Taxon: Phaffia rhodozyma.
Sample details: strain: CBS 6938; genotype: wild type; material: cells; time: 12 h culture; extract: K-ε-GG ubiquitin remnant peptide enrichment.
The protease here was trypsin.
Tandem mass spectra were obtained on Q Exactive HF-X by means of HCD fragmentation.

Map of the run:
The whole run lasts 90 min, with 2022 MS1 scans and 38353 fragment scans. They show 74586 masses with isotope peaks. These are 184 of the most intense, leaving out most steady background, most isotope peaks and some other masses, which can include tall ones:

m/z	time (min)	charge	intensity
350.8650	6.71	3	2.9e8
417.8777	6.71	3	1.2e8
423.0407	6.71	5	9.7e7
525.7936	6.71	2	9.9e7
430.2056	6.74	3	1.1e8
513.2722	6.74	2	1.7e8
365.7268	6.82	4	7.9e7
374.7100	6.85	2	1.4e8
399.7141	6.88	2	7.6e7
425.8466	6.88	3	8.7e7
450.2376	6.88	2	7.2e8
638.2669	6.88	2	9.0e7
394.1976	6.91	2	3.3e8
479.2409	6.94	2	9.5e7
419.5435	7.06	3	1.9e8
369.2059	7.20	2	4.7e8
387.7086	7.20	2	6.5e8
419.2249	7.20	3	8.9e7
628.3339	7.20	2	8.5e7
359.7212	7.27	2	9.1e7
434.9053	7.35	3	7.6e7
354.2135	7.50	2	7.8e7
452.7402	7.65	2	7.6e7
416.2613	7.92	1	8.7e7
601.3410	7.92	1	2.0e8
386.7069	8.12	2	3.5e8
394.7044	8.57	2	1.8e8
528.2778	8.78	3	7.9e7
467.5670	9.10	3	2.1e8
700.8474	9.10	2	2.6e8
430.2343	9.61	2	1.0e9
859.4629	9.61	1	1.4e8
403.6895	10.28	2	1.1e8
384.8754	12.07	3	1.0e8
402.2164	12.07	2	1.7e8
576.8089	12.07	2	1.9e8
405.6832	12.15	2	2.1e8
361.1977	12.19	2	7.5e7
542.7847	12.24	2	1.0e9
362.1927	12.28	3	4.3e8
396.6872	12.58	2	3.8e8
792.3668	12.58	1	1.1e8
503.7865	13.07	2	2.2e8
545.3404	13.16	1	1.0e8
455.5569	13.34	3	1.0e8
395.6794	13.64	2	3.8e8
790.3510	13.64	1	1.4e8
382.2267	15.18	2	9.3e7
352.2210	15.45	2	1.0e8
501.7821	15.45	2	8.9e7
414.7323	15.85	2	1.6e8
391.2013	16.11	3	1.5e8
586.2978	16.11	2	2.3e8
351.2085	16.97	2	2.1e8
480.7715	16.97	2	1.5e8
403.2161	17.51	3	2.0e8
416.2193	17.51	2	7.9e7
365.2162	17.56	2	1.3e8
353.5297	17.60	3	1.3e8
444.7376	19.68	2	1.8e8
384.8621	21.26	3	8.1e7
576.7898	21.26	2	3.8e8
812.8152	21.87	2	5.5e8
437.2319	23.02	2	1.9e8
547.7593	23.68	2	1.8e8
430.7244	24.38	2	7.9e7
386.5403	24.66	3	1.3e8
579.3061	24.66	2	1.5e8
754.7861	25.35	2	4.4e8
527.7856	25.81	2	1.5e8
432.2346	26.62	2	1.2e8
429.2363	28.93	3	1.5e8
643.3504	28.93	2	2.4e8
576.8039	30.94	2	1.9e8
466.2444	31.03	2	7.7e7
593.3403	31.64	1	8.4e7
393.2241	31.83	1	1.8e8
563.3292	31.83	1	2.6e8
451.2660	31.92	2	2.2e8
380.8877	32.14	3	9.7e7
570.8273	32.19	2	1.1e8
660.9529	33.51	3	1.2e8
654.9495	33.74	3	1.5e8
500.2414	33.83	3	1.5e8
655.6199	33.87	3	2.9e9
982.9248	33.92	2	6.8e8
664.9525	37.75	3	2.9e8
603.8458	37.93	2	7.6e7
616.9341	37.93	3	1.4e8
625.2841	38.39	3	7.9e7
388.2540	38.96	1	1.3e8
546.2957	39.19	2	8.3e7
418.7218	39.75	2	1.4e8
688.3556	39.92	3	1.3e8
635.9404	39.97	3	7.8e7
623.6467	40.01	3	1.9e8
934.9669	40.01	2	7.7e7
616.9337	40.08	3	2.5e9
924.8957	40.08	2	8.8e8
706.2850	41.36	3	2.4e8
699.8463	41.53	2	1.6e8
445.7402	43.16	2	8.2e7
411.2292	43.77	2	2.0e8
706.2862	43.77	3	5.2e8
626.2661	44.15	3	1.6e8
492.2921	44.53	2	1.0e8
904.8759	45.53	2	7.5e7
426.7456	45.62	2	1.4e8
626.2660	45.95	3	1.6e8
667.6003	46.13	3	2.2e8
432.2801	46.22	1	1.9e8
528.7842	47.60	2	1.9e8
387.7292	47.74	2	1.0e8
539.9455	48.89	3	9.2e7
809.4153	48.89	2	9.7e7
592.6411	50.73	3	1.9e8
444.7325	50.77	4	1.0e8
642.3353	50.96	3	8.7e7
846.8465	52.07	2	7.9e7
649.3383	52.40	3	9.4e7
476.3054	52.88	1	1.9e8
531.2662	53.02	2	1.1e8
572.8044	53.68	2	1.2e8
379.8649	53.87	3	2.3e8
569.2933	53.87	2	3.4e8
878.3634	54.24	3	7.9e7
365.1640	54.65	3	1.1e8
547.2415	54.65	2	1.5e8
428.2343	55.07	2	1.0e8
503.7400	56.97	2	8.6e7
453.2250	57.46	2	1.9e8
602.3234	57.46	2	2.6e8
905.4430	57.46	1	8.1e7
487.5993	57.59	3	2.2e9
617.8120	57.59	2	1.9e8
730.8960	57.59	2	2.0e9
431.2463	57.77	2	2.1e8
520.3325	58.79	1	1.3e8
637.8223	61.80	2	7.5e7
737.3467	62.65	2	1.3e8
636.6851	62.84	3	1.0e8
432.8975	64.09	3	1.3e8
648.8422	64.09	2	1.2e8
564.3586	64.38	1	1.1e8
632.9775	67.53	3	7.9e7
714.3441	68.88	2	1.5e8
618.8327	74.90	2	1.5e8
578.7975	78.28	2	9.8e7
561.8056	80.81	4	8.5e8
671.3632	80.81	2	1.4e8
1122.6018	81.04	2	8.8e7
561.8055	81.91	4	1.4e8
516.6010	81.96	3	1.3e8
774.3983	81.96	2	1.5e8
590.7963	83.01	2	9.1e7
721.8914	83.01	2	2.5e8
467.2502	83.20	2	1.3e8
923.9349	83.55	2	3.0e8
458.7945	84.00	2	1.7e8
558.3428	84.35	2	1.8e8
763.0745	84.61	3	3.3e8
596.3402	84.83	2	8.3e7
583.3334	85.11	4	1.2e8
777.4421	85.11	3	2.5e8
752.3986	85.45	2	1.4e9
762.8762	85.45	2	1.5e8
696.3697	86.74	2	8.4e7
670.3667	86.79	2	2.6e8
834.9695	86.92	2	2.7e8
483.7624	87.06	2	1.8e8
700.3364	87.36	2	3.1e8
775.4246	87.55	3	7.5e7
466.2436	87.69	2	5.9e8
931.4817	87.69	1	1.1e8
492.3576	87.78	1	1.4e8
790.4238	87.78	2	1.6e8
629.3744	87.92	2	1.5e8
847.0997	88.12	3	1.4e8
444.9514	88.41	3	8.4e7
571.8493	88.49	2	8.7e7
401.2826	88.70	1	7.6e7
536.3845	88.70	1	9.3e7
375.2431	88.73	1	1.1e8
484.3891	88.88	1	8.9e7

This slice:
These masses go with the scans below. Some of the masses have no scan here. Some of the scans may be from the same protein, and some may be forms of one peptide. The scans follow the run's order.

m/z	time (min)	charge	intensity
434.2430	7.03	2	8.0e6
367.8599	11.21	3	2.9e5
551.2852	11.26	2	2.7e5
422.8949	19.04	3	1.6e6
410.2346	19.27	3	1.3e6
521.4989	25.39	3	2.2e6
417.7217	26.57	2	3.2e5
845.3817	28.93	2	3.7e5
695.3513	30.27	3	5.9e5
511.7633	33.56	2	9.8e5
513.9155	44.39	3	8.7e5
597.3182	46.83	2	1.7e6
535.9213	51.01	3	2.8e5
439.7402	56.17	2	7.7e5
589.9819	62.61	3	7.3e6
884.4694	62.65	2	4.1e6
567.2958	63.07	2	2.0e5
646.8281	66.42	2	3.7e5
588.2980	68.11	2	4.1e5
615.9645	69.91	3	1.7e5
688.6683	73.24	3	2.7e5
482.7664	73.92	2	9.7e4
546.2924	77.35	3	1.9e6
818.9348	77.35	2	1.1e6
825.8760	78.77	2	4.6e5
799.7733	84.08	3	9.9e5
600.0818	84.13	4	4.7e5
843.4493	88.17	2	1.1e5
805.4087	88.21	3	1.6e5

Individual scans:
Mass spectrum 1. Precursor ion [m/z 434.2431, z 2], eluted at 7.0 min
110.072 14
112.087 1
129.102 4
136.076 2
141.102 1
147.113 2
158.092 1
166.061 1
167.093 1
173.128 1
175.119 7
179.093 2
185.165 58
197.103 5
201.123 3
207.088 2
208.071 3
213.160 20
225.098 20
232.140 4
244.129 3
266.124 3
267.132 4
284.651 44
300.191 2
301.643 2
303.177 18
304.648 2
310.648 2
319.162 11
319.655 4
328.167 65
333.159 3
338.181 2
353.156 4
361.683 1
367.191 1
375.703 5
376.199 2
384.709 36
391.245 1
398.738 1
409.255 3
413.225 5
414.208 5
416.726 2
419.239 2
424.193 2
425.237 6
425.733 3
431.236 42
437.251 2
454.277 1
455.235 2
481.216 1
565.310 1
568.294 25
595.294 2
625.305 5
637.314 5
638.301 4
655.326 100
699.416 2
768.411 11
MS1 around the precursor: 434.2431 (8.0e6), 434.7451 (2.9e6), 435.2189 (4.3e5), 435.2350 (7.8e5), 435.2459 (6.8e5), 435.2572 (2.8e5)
What it could be:
1. VLSHQAGR - confident
Protein: Adenylosuccinate lyase (A0A0F7SI65, Phaffia rhodozyma)
Identified fragments: immonium H (110.072) | immonium R-NH3 (112.087) | y1-NH3 (158.092) | int(LS-CO) (173.128) | y1 (175.119) | a2 (185.165) | int(SH-CO) (197.103) | int(LS) (201.123) | int(SH-H2O) (207.088) | b2 (213.160) | int(SH) (225.098) | y2 (232.140) | int(HQ) (266.124) | y5^2+ (284.651) | b3 (300.191) | y3 (303.177) | y6-H2O^2+ (319.162) | y6-NH3^2+ (319.655) | y6^2+ (328.167) | b7-H2O^2+ (338.181) | int(SHQ) (353.156) | y7-H2O^2+ (375.703) | y7-NH3^2+ (376.199) | y7^2+ (384.709) | a4 (409.255) | y4-H2O (413.225) | y4-NH3 (414.208) | b4-H2O (419.239) | int(SHQA) (424.193) | parent-H2O^2+ (425.237) | parent-NH3^2+ (425.733) | y4 (431.236) | b4 (437.251) | b5 (565.310) | y5 (568.294) | y6-H2O (637.314) | y6-NH3 (638.301) | y6 (655.326) | y7 (768.411)

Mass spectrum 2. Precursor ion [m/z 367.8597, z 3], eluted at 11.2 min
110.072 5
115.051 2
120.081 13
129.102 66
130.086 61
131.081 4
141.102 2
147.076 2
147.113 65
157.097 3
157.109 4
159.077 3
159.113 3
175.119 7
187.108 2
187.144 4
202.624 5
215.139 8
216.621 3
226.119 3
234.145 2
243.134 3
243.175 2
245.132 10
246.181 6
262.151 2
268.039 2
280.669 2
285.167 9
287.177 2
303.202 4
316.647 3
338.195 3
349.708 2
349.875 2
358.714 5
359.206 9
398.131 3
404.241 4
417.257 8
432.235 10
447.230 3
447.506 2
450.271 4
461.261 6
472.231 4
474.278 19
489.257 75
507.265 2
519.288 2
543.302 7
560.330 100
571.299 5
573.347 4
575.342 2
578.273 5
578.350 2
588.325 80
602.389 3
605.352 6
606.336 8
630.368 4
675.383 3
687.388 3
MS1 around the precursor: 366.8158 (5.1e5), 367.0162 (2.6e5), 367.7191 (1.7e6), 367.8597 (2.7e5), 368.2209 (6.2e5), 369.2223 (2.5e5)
What it could be:
1. LEGDGGVGK(gg)R - fairly confident
Protein: Transport protein particle (TRAPP) complex subunit (A0A0F7SL71, Phaffia rhodozyma)
Identified fragments: y1-H2O (157.109) | y1 (175.119) | a2 (215.139) | b2 (243.134) | y4^2+ (287.177) | y2 (417.257) | y3 (474.278) | y4 (573.347) | y5 (630.368) | y6 (687.388)

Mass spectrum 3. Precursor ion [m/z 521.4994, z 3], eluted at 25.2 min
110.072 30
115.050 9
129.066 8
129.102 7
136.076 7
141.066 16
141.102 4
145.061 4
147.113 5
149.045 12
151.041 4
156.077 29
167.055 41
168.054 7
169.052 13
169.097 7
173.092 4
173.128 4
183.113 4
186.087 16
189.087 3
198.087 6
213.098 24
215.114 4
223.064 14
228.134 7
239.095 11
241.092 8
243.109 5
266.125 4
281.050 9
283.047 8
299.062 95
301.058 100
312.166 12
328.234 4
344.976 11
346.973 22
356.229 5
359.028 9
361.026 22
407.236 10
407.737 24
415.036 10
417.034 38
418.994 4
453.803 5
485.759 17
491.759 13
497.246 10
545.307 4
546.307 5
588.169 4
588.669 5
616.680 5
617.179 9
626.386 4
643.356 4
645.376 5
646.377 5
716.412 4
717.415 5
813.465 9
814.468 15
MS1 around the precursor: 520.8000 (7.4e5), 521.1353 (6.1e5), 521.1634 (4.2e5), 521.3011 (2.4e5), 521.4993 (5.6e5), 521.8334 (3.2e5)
What it could be: no reliable match

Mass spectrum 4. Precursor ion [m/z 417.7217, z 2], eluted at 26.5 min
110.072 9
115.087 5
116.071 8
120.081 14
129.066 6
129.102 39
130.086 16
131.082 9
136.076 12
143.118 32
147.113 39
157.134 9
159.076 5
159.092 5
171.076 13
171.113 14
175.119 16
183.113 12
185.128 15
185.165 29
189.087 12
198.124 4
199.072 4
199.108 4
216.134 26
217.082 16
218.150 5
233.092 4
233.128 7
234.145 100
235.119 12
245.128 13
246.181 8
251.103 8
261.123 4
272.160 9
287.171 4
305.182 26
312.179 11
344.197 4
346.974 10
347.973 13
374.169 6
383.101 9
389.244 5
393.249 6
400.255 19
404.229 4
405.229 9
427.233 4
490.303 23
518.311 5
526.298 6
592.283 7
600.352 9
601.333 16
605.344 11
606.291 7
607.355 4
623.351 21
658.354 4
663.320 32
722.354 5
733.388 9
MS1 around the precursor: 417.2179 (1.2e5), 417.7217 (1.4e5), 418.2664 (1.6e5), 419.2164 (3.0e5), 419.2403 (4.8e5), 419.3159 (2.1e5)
What it could be:
1. TDQPFVK - confident
Protein: 6-phosphogluconate dehydrogenase, decarboxylating (A0A0F7SKV2, Phaffia rhodozyma)
Identified fragments: immonium F (120.081) | y1-H2O (129.102) | y1-NH3 (130.086) | y1 (147.113) | a2 (189.087) | b2-H2O (199.072) | b2 (217.082) | y2 (246.181) | y3 (393.249) | y4 (490.303) | y5-NH3 (601.333) | y6 (733.388)

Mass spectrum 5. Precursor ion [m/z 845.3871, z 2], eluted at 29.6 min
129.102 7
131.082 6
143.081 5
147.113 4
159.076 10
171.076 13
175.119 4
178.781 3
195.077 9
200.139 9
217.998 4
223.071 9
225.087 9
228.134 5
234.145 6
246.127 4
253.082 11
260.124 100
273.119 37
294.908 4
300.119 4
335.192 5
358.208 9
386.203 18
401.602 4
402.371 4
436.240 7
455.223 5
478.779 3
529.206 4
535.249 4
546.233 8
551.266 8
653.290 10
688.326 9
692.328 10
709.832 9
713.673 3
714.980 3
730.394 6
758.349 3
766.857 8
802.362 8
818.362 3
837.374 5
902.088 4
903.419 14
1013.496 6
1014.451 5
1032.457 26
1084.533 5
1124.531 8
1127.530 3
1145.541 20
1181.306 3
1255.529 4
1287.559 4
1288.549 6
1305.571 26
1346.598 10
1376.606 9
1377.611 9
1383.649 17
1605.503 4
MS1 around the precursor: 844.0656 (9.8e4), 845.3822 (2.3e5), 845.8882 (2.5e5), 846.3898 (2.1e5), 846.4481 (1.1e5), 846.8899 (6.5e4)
What it could be: none found

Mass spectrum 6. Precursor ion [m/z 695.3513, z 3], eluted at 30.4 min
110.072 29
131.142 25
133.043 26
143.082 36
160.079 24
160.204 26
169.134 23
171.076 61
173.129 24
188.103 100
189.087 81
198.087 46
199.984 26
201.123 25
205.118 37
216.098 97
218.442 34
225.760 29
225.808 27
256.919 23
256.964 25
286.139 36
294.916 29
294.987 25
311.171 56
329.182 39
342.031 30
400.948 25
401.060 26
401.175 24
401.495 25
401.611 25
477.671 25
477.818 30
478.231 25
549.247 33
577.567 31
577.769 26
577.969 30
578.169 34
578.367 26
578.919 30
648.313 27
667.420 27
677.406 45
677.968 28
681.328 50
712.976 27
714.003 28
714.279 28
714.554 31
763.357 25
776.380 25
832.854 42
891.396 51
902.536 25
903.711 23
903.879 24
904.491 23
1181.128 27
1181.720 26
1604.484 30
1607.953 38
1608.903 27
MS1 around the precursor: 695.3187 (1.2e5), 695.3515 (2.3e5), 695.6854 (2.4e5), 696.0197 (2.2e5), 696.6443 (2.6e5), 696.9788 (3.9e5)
What it could be: not identified

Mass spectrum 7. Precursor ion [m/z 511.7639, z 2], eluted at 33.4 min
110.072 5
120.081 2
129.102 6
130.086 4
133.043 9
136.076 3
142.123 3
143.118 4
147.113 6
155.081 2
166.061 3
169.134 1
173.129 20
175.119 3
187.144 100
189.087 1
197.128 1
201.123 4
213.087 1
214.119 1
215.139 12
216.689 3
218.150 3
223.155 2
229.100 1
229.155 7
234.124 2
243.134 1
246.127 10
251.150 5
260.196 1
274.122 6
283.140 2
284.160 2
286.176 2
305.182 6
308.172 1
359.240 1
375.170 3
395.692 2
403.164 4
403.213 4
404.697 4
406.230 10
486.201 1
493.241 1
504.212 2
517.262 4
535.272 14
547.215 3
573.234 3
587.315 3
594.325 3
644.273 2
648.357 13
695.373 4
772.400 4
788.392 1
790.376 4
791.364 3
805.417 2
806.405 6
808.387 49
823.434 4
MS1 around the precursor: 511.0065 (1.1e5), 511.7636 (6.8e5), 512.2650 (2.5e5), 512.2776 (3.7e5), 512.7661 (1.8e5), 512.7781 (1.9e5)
What it could be:
1. TIC(cam)IETSAK - confident
Protein: Ras-like protein (A0A0F7SQ60, Phaffia rhodozyma)
Identified fragments: y1-H2O (129.102) | y1-NH3 (130.086) | immonium C(cam) (133.043) | y1 (147.113) | a2 (187.144) | int(TS) (189.087) | b2-H2O (197.128) | y2-NH3 (201.123) | b2 (215.139) | y2 (218.150) | int(IE) (243.134) | int(IC(cam)-CO) (246.127) | int(IC(cam)) (274.122) | y3 (305.182) | b3 (375.170) | y7-H2O^2+ (395.692) | int(C(cam)IE) (403.164) | y7^2+ (404.697) | y4 (406.230) | int(C(cam)IET) (504.212) | y5-H2O (517.262) | y5 (535.272) | y6 (648.357) | y7-H2O (790.376) | y7-NH3 (791.364) | y7 (808.387)

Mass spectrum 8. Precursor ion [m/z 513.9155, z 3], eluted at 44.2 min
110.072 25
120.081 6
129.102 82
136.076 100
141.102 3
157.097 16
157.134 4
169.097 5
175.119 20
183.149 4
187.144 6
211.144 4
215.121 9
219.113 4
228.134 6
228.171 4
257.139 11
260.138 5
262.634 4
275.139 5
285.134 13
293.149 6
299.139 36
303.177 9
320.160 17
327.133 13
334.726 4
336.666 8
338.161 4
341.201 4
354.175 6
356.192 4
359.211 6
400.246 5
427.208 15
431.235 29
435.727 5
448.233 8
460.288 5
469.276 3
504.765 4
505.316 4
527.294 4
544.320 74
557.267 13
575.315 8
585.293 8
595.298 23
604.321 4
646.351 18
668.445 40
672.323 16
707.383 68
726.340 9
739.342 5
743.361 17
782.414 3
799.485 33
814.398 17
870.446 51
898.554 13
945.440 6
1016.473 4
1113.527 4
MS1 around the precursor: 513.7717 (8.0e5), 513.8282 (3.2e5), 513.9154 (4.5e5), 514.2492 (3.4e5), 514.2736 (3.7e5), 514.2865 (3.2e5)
What it could be:
1. HFAAPAMAASHC(cam)LR - confident
Protein: 6-phosphogluconate dehydrogenase, decarboxylating (A0A0F7SKV2, Phaffia rhodozyma)
Identified fragments: immonium H (110.072) | immonium F (120.081) | y1 (175.119) | a2 (257.139) | b5^2+ (262.634) | b2 (285.134) | y4^2+ (293.149) | y5^2+ (336.666) | b3-H2O (338.161) | b4 (427.208) | y3 (448.233) | y10^2+ (557.267) | y4 (585.293) | b6 (595.298) | y5 (672.323) | b7 (726.340) | y6 (743.361) | y7 (814.398) | y8 (945.440) | y9 (1016.473) | y10 (1113.527)
Apparently also in the isolation window: KVMPAVIIR, charge 2, m/z 513.83; its peaks: b2 (228.171) | b3 (359.211) | y6 (668.445) | y7 (799.485) | y8 (898.554)

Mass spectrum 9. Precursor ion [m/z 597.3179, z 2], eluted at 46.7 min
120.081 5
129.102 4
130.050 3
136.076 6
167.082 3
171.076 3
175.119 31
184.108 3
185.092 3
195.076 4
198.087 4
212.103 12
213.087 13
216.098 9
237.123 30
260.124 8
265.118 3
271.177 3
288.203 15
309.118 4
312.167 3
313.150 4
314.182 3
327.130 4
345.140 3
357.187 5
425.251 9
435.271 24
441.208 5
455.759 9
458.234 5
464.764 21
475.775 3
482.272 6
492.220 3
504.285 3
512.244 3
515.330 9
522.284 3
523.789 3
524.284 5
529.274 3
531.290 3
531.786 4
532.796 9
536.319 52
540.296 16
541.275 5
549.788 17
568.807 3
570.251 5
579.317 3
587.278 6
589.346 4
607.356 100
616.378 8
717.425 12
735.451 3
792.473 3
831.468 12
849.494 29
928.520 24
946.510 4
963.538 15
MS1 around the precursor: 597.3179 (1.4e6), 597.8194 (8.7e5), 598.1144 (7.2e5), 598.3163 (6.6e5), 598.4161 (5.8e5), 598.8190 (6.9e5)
What it could be:
1. (ac)-STNK(gg)ATFLR - confident
Protein: Ras-like protein (A0A0F7SQ60, Phaffia rhodozyma)
Identified fragments: immonium F (120.081) | b1 (130.050) | y1 (175.119) | int(TN-H2O) (198.087) | b2-H2O (213.087) | int(TN) (216.098) | y2-NH3 (271.177) | y2 (288.203) | int(K(gg)A) (314.182) | b3-H2O (327.130) | b3 (345.140) | int(NK(gg)) (357.187) | y6^2+ (425.251) | y3 (435.271) | int(TNK(gg)) (458.234) | y7^2+ (482.272) | y8-H2O^2+ (523.789) | y8-NH3^2+ (524.284) | int(TNK(gg)A) (529.274) | y8^2+ (532.796) | y4 (536.319) | b4-NH3 (570.251) | b4 (587.278) | y5-H2O (589.346) | y5 (607.356) | y6 (849.494) | y7-NH3 (946.510) | y7 (963.538)

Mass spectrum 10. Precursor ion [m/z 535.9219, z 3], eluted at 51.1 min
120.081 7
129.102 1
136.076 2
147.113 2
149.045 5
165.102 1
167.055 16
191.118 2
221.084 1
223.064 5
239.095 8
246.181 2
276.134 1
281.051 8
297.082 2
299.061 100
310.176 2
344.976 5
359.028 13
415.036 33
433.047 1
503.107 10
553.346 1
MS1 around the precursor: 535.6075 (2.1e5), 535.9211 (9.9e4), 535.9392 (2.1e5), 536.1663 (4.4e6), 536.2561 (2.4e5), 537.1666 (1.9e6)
What it could be: no confident match

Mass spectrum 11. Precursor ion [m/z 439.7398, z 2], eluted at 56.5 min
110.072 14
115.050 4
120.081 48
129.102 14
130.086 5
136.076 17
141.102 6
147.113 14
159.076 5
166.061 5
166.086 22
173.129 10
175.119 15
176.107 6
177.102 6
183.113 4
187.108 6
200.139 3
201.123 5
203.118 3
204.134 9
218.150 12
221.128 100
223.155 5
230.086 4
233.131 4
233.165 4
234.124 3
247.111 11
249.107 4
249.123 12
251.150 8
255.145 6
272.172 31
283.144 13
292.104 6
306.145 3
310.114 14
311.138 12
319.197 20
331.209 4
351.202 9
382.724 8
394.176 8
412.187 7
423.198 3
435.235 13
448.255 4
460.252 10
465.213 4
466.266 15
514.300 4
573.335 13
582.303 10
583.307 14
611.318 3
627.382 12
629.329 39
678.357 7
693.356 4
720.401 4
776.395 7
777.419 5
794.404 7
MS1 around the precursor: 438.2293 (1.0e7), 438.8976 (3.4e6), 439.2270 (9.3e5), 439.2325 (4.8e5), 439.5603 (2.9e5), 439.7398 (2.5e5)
What it could be:
1. TGFLEVGR - fairly confident
2. TGFLDAVR - doubtful
The fragments do not clearly separate these candidates.
Protein: Predicted mitochondrial carrier protein (A0A0F7SEZ0, Phaffia rhodozyma)
Identified fragments, assuming the first: immonium F (120.081) | b2 (159.076) | y1 (175.119) | b3 (306.145) | y3 (331.209) | y4 (460.252) | y5 (573.335) | b6-H2O (629.329) | y6 (720.401) | y7 (777.419)
Apparently also in the isolation window: TFYFTAK, charge 2, m/z 439.23; its peaks: y1 (147.113) | y2 (218.150) | b2 (249.123) | y3 (319.197) | b3 (412.187) | y4 (466.266) | y6 (776.395)

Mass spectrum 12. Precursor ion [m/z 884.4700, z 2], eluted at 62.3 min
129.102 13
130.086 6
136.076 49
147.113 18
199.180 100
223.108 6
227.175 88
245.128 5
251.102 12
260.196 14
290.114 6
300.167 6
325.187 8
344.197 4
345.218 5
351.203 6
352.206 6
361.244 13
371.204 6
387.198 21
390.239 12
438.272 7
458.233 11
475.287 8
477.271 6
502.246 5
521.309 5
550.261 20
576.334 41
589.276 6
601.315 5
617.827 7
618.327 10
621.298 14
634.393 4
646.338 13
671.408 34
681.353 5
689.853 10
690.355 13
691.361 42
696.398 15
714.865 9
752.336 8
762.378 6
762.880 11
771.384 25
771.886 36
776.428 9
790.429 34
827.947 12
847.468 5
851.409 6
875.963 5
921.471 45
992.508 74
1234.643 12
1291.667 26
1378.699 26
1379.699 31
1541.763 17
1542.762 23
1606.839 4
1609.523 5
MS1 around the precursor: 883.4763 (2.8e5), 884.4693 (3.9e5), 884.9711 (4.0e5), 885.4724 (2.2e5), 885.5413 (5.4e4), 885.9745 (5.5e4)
What it could be:
1. LIYSGK(gg)AMVDTNTLK - confident
Protein: Ubiquitin-like protein (A0A0F7SS11, Phaffia rhodozyma)
Identified fragments: y1-H2O (129.102) | y1-NH3 (130.086) | immonium Y (136.076) | y1 (147.113) | a2 (199.180) | int(YS-CO) (223.108) | b2 (227.175) | int(YS) (251.102) | y2 (260.196) | int(GK(gg)) (300.167) | y3 (361.244) | int(GK(gg)A) (371.204) | int(SGK(gg)) (387.198) | b3 (390.239) | int(SGK(gg)A) (458.233) | y4 (475.287) | b4 (477.271) | int(GK(gg)AM) (502.246) | int(YSGK(gg)) (550.261) | y5 (576.334) | y10^2+ (617.827) | y10^2+ 13C (618.327) | y11^2+ (646.338) | y12^2+ (689.853) | y12^2+ 13C (690.355) | y6 (691.361) | y13-H2O^2+ (762.378) | y13-H2O^2+ 13C (762.880) | y13^2+ (771.384) | y13^2+ 13C (771.886) | b6 (776.428) | y7 (790.429) | b7 (847.468) | parent-NH3^2+ (875.963) | y8 (921.471) | y9 (992.508) | y10 (1234.643) | y11 (1291.667) | y12 (1378.699) | y12 13C (1379.699) | y13 (1541.763) | y13 13C (1542.762)

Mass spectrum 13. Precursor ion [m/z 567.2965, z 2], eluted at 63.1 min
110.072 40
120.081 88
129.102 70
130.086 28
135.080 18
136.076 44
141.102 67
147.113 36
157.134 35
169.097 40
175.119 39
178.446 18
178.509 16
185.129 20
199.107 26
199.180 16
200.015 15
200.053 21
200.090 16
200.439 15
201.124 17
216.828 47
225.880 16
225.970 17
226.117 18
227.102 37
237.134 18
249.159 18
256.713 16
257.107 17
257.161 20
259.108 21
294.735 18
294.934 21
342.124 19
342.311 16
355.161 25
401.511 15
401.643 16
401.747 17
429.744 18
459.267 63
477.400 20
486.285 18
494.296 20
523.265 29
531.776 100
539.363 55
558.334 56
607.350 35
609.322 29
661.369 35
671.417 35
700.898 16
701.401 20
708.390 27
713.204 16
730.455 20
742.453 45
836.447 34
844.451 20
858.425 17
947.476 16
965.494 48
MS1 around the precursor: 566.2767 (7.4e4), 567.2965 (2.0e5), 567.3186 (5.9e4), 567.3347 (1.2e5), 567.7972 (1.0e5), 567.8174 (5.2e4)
What it could be:
1. APEQVDSFLK - confident
Protein: Adenylosuccinate lyase (A0A0F7SI65, Phaffia rhodozyma)
Identified fragments: immonium F (120.081) | y1-H2O (129.102) | y1-NH3 (130.086) | a2 (141.102) | y1 (147.113) | b2 (169.097) | int(PEQ) (355.161) | y4 (494.296) | y9-NH3^2+ (523.265) | y9^2+ (531.776) | y5 (609.322) | y6 (708.390) | y7 (836.447) | y8-H2O (947.476) | y8 (965.494)

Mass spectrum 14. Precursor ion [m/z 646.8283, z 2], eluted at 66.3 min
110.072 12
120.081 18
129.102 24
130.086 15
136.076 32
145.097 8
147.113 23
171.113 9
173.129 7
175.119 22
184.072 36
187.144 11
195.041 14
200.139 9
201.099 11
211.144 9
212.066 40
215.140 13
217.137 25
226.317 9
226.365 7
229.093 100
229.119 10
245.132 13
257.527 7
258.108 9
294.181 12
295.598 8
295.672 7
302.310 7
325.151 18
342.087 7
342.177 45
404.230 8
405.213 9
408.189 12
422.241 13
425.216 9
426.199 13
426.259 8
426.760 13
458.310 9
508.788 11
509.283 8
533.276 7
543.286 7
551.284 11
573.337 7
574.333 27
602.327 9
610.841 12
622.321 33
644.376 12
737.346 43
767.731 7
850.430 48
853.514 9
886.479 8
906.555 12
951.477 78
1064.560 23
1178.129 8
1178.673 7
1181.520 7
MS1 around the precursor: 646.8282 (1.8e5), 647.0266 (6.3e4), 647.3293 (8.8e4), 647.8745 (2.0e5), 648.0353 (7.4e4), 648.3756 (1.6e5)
What it could be:
1. NNLTLDAEQFK - confident
Protein: Adenylosuccinate lyase (A0A0F7SI65, Phaffia rhodozyma)
Identified fragments: immonium F (120.081) | y1-H2O (129.102) | y1-NH3 (130.086) | y1 (147.113) | int(LT-CO) (187.144) | a2 (201.099) | b2-NH3 (212.066) | int(LT) (215.140) | b2 (229.093) | int(LD) (229.119) | int(EQ) (258.108) | y2 (294.181) | b3-NH3 (325.151) | b3 (342.177) | y3-H2O (404.230) | y3-NH3 (405.213) | y3 (422.241) | b4-H2O (425.216) | b4-NH3 (426.199) | y4-H2O (533.276) | y4 (551.284) | y5 (622.321) | y6 (737.346) | y7 (850.430) | y8 (951.477) | y9 (1064.560)

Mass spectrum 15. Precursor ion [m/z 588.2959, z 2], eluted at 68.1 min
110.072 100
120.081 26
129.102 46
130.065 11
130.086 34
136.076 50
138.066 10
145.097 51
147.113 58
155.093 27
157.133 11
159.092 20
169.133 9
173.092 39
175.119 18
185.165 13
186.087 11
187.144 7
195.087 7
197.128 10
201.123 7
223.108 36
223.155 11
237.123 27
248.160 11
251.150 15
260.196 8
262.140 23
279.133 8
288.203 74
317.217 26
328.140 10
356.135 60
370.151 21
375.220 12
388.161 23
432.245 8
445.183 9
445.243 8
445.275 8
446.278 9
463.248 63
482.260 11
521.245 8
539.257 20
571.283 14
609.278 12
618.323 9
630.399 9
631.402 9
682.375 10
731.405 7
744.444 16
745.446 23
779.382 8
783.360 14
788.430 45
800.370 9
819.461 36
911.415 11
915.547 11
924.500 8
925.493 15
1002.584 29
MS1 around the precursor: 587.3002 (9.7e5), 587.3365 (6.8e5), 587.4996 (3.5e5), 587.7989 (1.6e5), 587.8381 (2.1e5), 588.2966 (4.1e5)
What it could be:
1. SYHGLWDGLK - confident
Protein: Mitochondrial fad carrier protein (A0A0F7SSS9, Phaffia rhodozyma)
Identified fragments: immonium H (110.072) | y1-H2O (129.102) | y1-NH3 (130.086) | immonium Y (136.076) | y1 (147.113) | immonium W (159.092) | a2 (223.108) | y2 (260.196) | y3 (317.217) | b3-H2O (370.151) | b3 (388.161) | y4 (432.245) | b4 (445.183) | y8^2+ (463.248) | y5 (618.323) | y6 (731.405) | y7 (788.430) | y8 (925.493)

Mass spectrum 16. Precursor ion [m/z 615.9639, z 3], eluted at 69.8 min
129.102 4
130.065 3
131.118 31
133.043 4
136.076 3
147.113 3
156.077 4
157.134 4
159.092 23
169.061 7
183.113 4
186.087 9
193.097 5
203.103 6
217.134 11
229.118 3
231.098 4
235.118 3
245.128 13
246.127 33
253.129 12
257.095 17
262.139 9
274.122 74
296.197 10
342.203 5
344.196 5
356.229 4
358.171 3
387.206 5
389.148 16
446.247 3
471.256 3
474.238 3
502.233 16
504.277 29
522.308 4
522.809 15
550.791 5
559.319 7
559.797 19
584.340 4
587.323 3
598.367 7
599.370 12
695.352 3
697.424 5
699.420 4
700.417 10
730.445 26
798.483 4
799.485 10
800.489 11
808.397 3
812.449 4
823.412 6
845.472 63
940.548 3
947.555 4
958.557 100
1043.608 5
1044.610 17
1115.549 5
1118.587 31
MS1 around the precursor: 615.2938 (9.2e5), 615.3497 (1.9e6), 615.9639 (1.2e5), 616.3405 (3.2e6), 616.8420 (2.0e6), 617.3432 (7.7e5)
What it could be: no reliable match

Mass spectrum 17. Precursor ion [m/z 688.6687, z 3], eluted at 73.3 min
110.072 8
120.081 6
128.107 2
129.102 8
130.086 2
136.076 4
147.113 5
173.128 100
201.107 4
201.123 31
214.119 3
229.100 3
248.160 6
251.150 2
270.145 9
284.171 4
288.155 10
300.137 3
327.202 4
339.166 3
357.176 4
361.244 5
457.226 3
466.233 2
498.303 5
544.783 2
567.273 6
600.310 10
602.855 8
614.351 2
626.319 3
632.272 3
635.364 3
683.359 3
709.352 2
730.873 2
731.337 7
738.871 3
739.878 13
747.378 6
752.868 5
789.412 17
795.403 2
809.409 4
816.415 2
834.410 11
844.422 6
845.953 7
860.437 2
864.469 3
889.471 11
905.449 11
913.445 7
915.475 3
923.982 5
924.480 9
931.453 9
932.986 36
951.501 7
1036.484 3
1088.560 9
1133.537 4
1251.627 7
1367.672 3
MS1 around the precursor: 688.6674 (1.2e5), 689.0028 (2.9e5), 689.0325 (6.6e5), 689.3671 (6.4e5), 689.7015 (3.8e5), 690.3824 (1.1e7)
What it could be:
1. KIDC(cam)DVLSPMASFGSTAHK - confident
Protein: Adenylosuccinate lyase (A0A0F7SI65, Phaffia rhodozyma)
Identified fragments: immonium H (110.072) | immonium F (120.081) | y1-H2O (129.102) | y1-NH3 (130.086) | y1 (147.113) | y2 (284.171) | int(PMA) (300.137) | b8-H2O^2+ (457.226) | b8^2+ (466.233) | y11^2+ (567.273) | y6 (600.310) | b5 (632.272) | b6 (731.337) | y7 (747.378) | y8 (834.410) | b7 (844.422) | y9 (905.449) | b8-H2O (913.445) | b8 (931.453) | y10 (1036.484) | y11 (1133.537)

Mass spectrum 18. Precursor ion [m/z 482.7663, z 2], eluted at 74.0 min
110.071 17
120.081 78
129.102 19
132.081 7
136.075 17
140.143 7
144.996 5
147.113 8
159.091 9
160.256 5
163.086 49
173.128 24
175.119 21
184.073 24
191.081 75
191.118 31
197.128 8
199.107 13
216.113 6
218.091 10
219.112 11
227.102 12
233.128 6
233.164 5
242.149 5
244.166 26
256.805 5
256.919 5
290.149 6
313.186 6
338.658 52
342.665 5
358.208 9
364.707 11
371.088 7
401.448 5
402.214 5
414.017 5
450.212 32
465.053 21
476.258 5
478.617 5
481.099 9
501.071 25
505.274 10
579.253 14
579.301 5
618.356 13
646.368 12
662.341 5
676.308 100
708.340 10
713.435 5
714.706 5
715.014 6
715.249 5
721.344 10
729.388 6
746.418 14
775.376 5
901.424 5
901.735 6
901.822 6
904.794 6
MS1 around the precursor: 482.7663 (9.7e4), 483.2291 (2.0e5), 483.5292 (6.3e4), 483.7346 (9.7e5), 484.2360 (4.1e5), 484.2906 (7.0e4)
What it could be:
1. AFQLFNPK - confident
Protein: NADH dehydrogenase [ubiquinone] 1 alpha subcomplex subunit 12 (A0A0F7SF39, Phaffia rhodozyma)
Identified fragments: immonium F (120.081) | y1-H2O (129.102) | y1 (147.113) | a2 (191.118) | b2 (219.112) | y2 (244.166) | y3 (358.208) | y4 (505.274) | y5 (618.356) | y6-NH3 (729.388) | y6 (746.418)

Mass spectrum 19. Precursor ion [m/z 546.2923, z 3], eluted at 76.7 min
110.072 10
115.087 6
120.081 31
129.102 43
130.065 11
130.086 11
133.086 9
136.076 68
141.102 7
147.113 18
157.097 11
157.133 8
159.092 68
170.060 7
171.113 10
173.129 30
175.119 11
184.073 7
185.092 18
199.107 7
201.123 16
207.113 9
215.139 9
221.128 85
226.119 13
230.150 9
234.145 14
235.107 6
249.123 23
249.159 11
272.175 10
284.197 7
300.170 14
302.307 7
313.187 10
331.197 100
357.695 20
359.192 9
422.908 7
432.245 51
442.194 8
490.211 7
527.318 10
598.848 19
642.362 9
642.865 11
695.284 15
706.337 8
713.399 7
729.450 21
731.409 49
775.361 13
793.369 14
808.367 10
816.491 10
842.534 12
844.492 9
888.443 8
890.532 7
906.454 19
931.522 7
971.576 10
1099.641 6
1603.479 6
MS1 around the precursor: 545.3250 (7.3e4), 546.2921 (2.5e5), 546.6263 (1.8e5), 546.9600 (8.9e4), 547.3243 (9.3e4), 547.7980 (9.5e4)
What it could be:
1. TKEPSYSLWLTPSK - confident
Protein: RNA ligase/cyclic nucleotide phosphodiesterase (A0A0F7SSJ1, Phaffia rhodozyma)
Identified fragments: y1-H2O (129.102) | y1-NH3 (130.086) | immonium Y (136.076) | y1 (147.113) | y3-H2O^2+ (157.097) | immonium W (159.092) | int(TP-CO) (171.113) | int(SL-CO) (173.129) | int(PS) (185.092) | int(TP) (199.107) | int(SL) (201.123) | int(LT) (215.139) | b2 (230.150) | y2 (234.145) | int(LW-CO) (272.175) | int(LW) (300.170) | y3-H2O (313.187) | y3 (331.197) | y6-NH3^2+ (357.695) | b3 (359.192) | y4 (432.245) | y5-H2O (527.318) | b6 (706.337) | y6-H2O (713.399) | y6 (731.409) | b7-H2O (775.361) | b7 (793.369) | y7 (844.492) | b8-H2O (888.443) | b8 (906.454) | y8 (931.522)

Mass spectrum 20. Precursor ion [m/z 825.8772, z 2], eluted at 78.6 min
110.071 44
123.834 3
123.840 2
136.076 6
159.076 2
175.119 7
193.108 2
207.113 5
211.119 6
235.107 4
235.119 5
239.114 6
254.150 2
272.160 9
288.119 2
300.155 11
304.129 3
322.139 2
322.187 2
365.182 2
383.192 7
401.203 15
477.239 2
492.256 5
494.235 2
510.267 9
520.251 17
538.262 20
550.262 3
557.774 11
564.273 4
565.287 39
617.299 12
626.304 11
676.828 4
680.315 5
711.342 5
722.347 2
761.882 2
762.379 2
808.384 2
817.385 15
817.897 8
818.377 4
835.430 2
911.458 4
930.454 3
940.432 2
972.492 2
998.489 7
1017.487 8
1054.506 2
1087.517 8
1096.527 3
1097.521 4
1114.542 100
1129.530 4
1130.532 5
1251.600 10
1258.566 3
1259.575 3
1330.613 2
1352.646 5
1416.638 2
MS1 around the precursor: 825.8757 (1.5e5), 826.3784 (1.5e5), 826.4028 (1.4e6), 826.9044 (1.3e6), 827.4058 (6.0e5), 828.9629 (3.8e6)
What it could be:
1. YASAEMSSLFSNSTR - fairly confident
Protein: Adenylosuccinate lyase (A0A0F7SI65, Phaffia rhodozyma)
Identified fragments: immonium Y (136.076) | y1 (175.119) | a2 (207.113) | b2 (235.107) | b3-H2O (304.129) | b3 (322.139) | y4 (477.239) | y5 (564.273) | y6 (711.342) | y8 (911.458) | y9 (998.489) | y10 (1129.530) | y10 13C (1130.532) | y11 (1258.566) | y11 13C (1259.575) | y13 (1416.638)

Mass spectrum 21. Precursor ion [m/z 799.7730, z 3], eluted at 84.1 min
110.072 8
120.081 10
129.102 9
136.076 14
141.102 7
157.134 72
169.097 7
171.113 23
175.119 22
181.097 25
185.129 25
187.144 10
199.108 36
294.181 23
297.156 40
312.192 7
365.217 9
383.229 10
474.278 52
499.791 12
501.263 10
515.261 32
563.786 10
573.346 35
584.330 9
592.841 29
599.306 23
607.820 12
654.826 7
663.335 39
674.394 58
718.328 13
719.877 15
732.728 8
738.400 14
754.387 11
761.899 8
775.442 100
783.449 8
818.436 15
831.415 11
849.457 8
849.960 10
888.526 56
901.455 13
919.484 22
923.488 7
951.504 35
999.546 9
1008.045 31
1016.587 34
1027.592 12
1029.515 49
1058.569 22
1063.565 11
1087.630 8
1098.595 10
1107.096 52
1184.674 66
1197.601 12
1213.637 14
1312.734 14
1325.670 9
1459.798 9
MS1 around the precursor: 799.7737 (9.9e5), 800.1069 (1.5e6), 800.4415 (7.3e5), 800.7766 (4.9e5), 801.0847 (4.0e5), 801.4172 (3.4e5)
What it could be:
1. ALPTLGFTHFQPAQLTTVGK(gg)R - confident
Protein: Adenylosuccinate lyase (A0A0F7SI65, Phaffia rhodozyma)
Identified fragments: immonium H (110.072) | immonium F (120.081) | int(PA-CO) (141.102) | a2 (157.134) | int(PA) (169.097) | int(LG) (171.113) | y1 (175.119) | int(PT-H2O) (181.097) | b2 (185.129) | int(PT) (199.108) | int(LPT-H2O) (294.181) | int(QPA) (297.156) | int(LPT) (312.192) | b4-H2O (365.217) | b4 (383.229) | y3 (474.278) | y8-H2O^2+ (499.791) | y4 (573.346) | y10-NH3^2+ (584.330) | y10^2+ (592.841) | y5 (674.394) | y19^3+ (738.400) | y6 (775.442) | y14^2+ (849.457) | y14^2+ 13C (849.960) | y7 (888.526) | y16^2+ (951.504) | y17^2+ (1008.045) | y8 (1016.587) | y18^2+ (1058.569) | y9 (1087.630) | y19^2+ (1107.096) | y10 (1184.674) | b11 (1213.637) | y11 (1312.734) | y12 (1459.798)

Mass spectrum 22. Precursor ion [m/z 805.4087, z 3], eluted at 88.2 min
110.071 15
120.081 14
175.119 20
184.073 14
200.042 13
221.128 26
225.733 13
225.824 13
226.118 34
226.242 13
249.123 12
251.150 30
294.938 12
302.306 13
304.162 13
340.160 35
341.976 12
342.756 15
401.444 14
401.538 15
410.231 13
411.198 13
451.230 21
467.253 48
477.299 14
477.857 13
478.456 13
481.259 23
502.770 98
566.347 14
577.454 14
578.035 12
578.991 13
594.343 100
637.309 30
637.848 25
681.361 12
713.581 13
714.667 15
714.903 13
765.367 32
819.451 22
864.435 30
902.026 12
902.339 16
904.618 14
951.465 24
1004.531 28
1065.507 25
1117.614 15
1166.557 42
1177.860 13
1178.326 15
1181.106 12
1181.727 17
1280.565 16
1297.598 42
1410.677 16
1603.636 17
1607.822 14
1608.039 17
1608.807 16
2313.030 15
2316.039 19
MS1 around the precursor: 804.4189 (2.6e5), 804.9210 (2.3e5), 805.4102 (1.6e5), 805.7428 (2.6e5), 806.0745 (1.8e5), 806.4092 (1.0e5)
What it could be:
1. HLMVLPQNALMTNSVQWFER - confident
Protein: Adenylosuccinate lyase (A0A0F7SI65, Phaffia rhodozyma)
Identified fragments: immonium H (110.071) | immonium F (120.081) | y1 (175.119) | y3^2+ (226.118) | b2 (251.150) | y2 (304.162) | int(PQN) (340.160) | b7^2+ (410.231) | int(PQNA) (411.198) | y3 (451.230) | b8^2+ (467.253) | b4 (481.259) | b9^2+ (502.770) | a5 (566.347) | b5 (594.343) | y4 (637.309) | y5 (765.367) | b7 (819.451) | y6 (864.435) | y7 (951.465) | b9 (1004.531) | y8 (1065.507) | b10 (1117.614) | y9 (1166.557) | y10-NH3 (1280.565) | y10 (1297.598) | y11 (1410.677)

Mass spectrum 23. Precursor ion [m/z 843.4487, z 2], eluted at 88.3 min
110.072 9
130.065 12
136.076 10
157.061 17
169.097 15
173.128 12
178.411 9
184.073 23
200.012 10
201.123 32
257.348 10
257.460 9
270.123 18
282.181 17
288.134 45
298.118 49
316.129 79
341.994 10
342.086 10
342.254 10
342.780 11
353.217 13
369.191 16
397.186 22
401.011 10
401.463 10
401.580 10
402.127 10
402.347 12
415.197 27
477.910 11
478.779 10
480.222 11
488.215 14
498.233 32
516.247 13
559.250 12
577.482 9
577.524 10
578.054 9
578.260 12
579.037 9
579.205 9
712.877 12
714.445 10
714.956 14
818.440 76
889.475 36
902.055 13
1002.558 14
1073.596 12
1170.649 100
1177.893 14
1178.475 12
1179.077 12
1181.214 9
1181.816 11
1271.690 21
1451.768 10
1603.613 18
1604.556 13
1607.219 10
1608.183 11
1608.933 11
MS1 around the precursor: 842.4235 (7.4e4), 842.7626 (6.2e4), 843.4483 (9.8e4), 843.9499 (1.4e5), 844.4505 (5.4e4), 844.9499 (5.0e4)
What it could be:
1. EWVTPALAPFQDAIK - confident
Protein: Adenylosuccinate lyase (A0A0F7SI65, Phaffia rhodozyma)
Identified fragments: int(PA) (169.097) | int(VT-CO) (173.128) | int(VT) (201.123) | int(PAL) (282.181) | a2 (288.134) | b2-H2O (298.118) | b2 (316.129) | int(PALA) (353.217) | b3-H2O (397.186) | b3 (415.197) | int(PFQD) (488.215) | b4-H2O (498.233) | b4 (516.247) | int(PFQDA) (559.250) | y7 (818.440) | y8 (889.475) | y9 (1002.558) | y10 (1073.596) | y11 (1170.649) | y12 (1271.690)

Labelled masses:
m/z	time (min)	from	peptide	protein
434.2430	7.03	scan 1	VLSHQAGR	Adenylosuccinate lyase (A0A0F7SI65)
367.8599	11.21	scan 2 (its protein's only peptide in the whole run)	LEGDGGVGK(gg)R	Transport protein particle (TRAPP) complex subunit (A0A0F7SL71) (rests on one peptide)
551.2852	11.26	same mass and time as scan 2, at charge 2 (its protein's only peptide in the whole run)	LEGDGGVGK(gg)R	Transport protein particle (TRAPP) complex subunit (A0A0F7SL71) (rests on one peptide)
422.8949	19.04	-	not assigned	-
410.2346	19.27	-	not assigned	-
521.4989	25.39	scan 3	not assigned	-
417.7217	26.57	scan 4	TDQPFVK	6-phosphogluconate dehydrogenase, decarboxylating (A0A0F7SKV2)
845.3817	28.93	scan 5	not assigned	-
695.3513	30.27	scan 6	not assigned	-
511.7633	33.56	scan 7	TIC(cam)IETSAK	Ras-like protein (A0A0F7SQ60)
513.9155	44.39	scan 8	HFAAPAMAASHC(cam)LR	6-phosphogluconate dehydrogenase, decarboxylating (A0A0F7SKV2)
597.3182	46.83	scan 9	(ac)-STNK(gg)ATFLR	Ras-like protein (A0A0F7SQ60)
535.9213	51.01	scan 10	not assigned	-
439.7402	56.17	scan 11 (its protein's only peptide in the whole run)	TGFLEVGR	Predicted mitochondrial carrier protein (A0A0F7SEZ0) (rests on one peptide)
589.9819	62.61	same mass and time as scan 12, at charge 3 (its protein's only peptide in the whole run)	LIYSGK(gg)AMVDTNTLK	Ubiquitin-like protein (A0A0F7SS11) (rests on one peptide)
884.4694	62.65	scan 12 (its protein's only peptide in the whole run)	LIYSGK(gg)AMVDTNTLK	Ubiquitin-like protein (A0A0F7SS11) (rests on one peptide)
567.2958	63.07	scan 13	APEQVDSFLK	Adenylosuccinate lyase (A0A0F7SI65)
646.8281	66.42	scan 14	NNLTLDAEQFK	Adenylosuccinate lyase (A0A0F7SI65)
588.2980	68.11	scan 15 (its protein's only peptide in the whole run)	SYHGLWDGLK	Mitochondrial fad carrier protein (A0A0F7SSS9) (rests on one peptide)
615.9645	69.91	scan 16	not assigned	-
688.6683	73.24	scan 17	KIDC(cam)DVLSPMASFGSTAHK	Adenylosuccinate lyase (A0A0F7SI65)
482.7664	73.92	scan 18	AFQLFNPK	NADH dehydrogenase [ubiquinone] 1 alpha subcomplex subunit 12 (A0A0F7SF39)
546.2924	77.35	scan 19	TKEPSYSLWLTPSK	RNA ligase/cyclic nucleotide phosphodiesterase (A0A0F7SSJ1)
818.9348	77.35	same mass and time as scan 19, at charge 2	TKEPSYSLWLTPSK	RNA ligase/cyclic nucleotide phosphodiesterase (A0A0F7SSJ1)
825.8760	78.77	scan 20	YASAEMSSLFSNSTR	Adenylosuccinate lyase (A0A0F7SI65)
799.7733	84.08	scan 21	ALPTLGFTHFQPAQLTTVGK(gg)R	Adenylosuccinate lyase (A0A0F7SI65)
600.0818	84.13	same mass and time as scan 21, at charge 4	ALPTLGFTHFQPAQLTTVGK(gg)R	Adenylosuccinate lyase (A0A0F7SI65)
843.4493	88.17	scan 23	EWVTPALAPFQDAIK	Adenylosuccinate lyase (A0A0F7SI65)
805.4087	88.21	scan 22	HLMVLPQNALMTNSVQWFER	Adenylosuccinate lyase (A0A0F7SI65)

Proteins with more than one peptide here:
- Scans 1, 13, 14, 17, 20, 21, 22 and 23: 8 peptides of Adenylosuccinate lyase (A0A0F7SI65, Phaffia rhodozyma). These scans cover residues 12-26, 58-68, 144-164, 239-257, 303-322, 398-405 and 446-470 of its 479 residues.
- Scans 4 and 8: 2 peptides of 6-phosphogluconate dehydrogenase, decarboxylating (A0A0F7SKV2, Phaffia rhodozyma). These scans cover residues 304-317 and 340-346 of its 510 residues.
- Scans 7 and 9: 2 peptides of Ras-like protein (A0A0F7SQ60, Phaffia rhodozyma). These scans cover residues 2-10 and 148-156 of its 242 residues.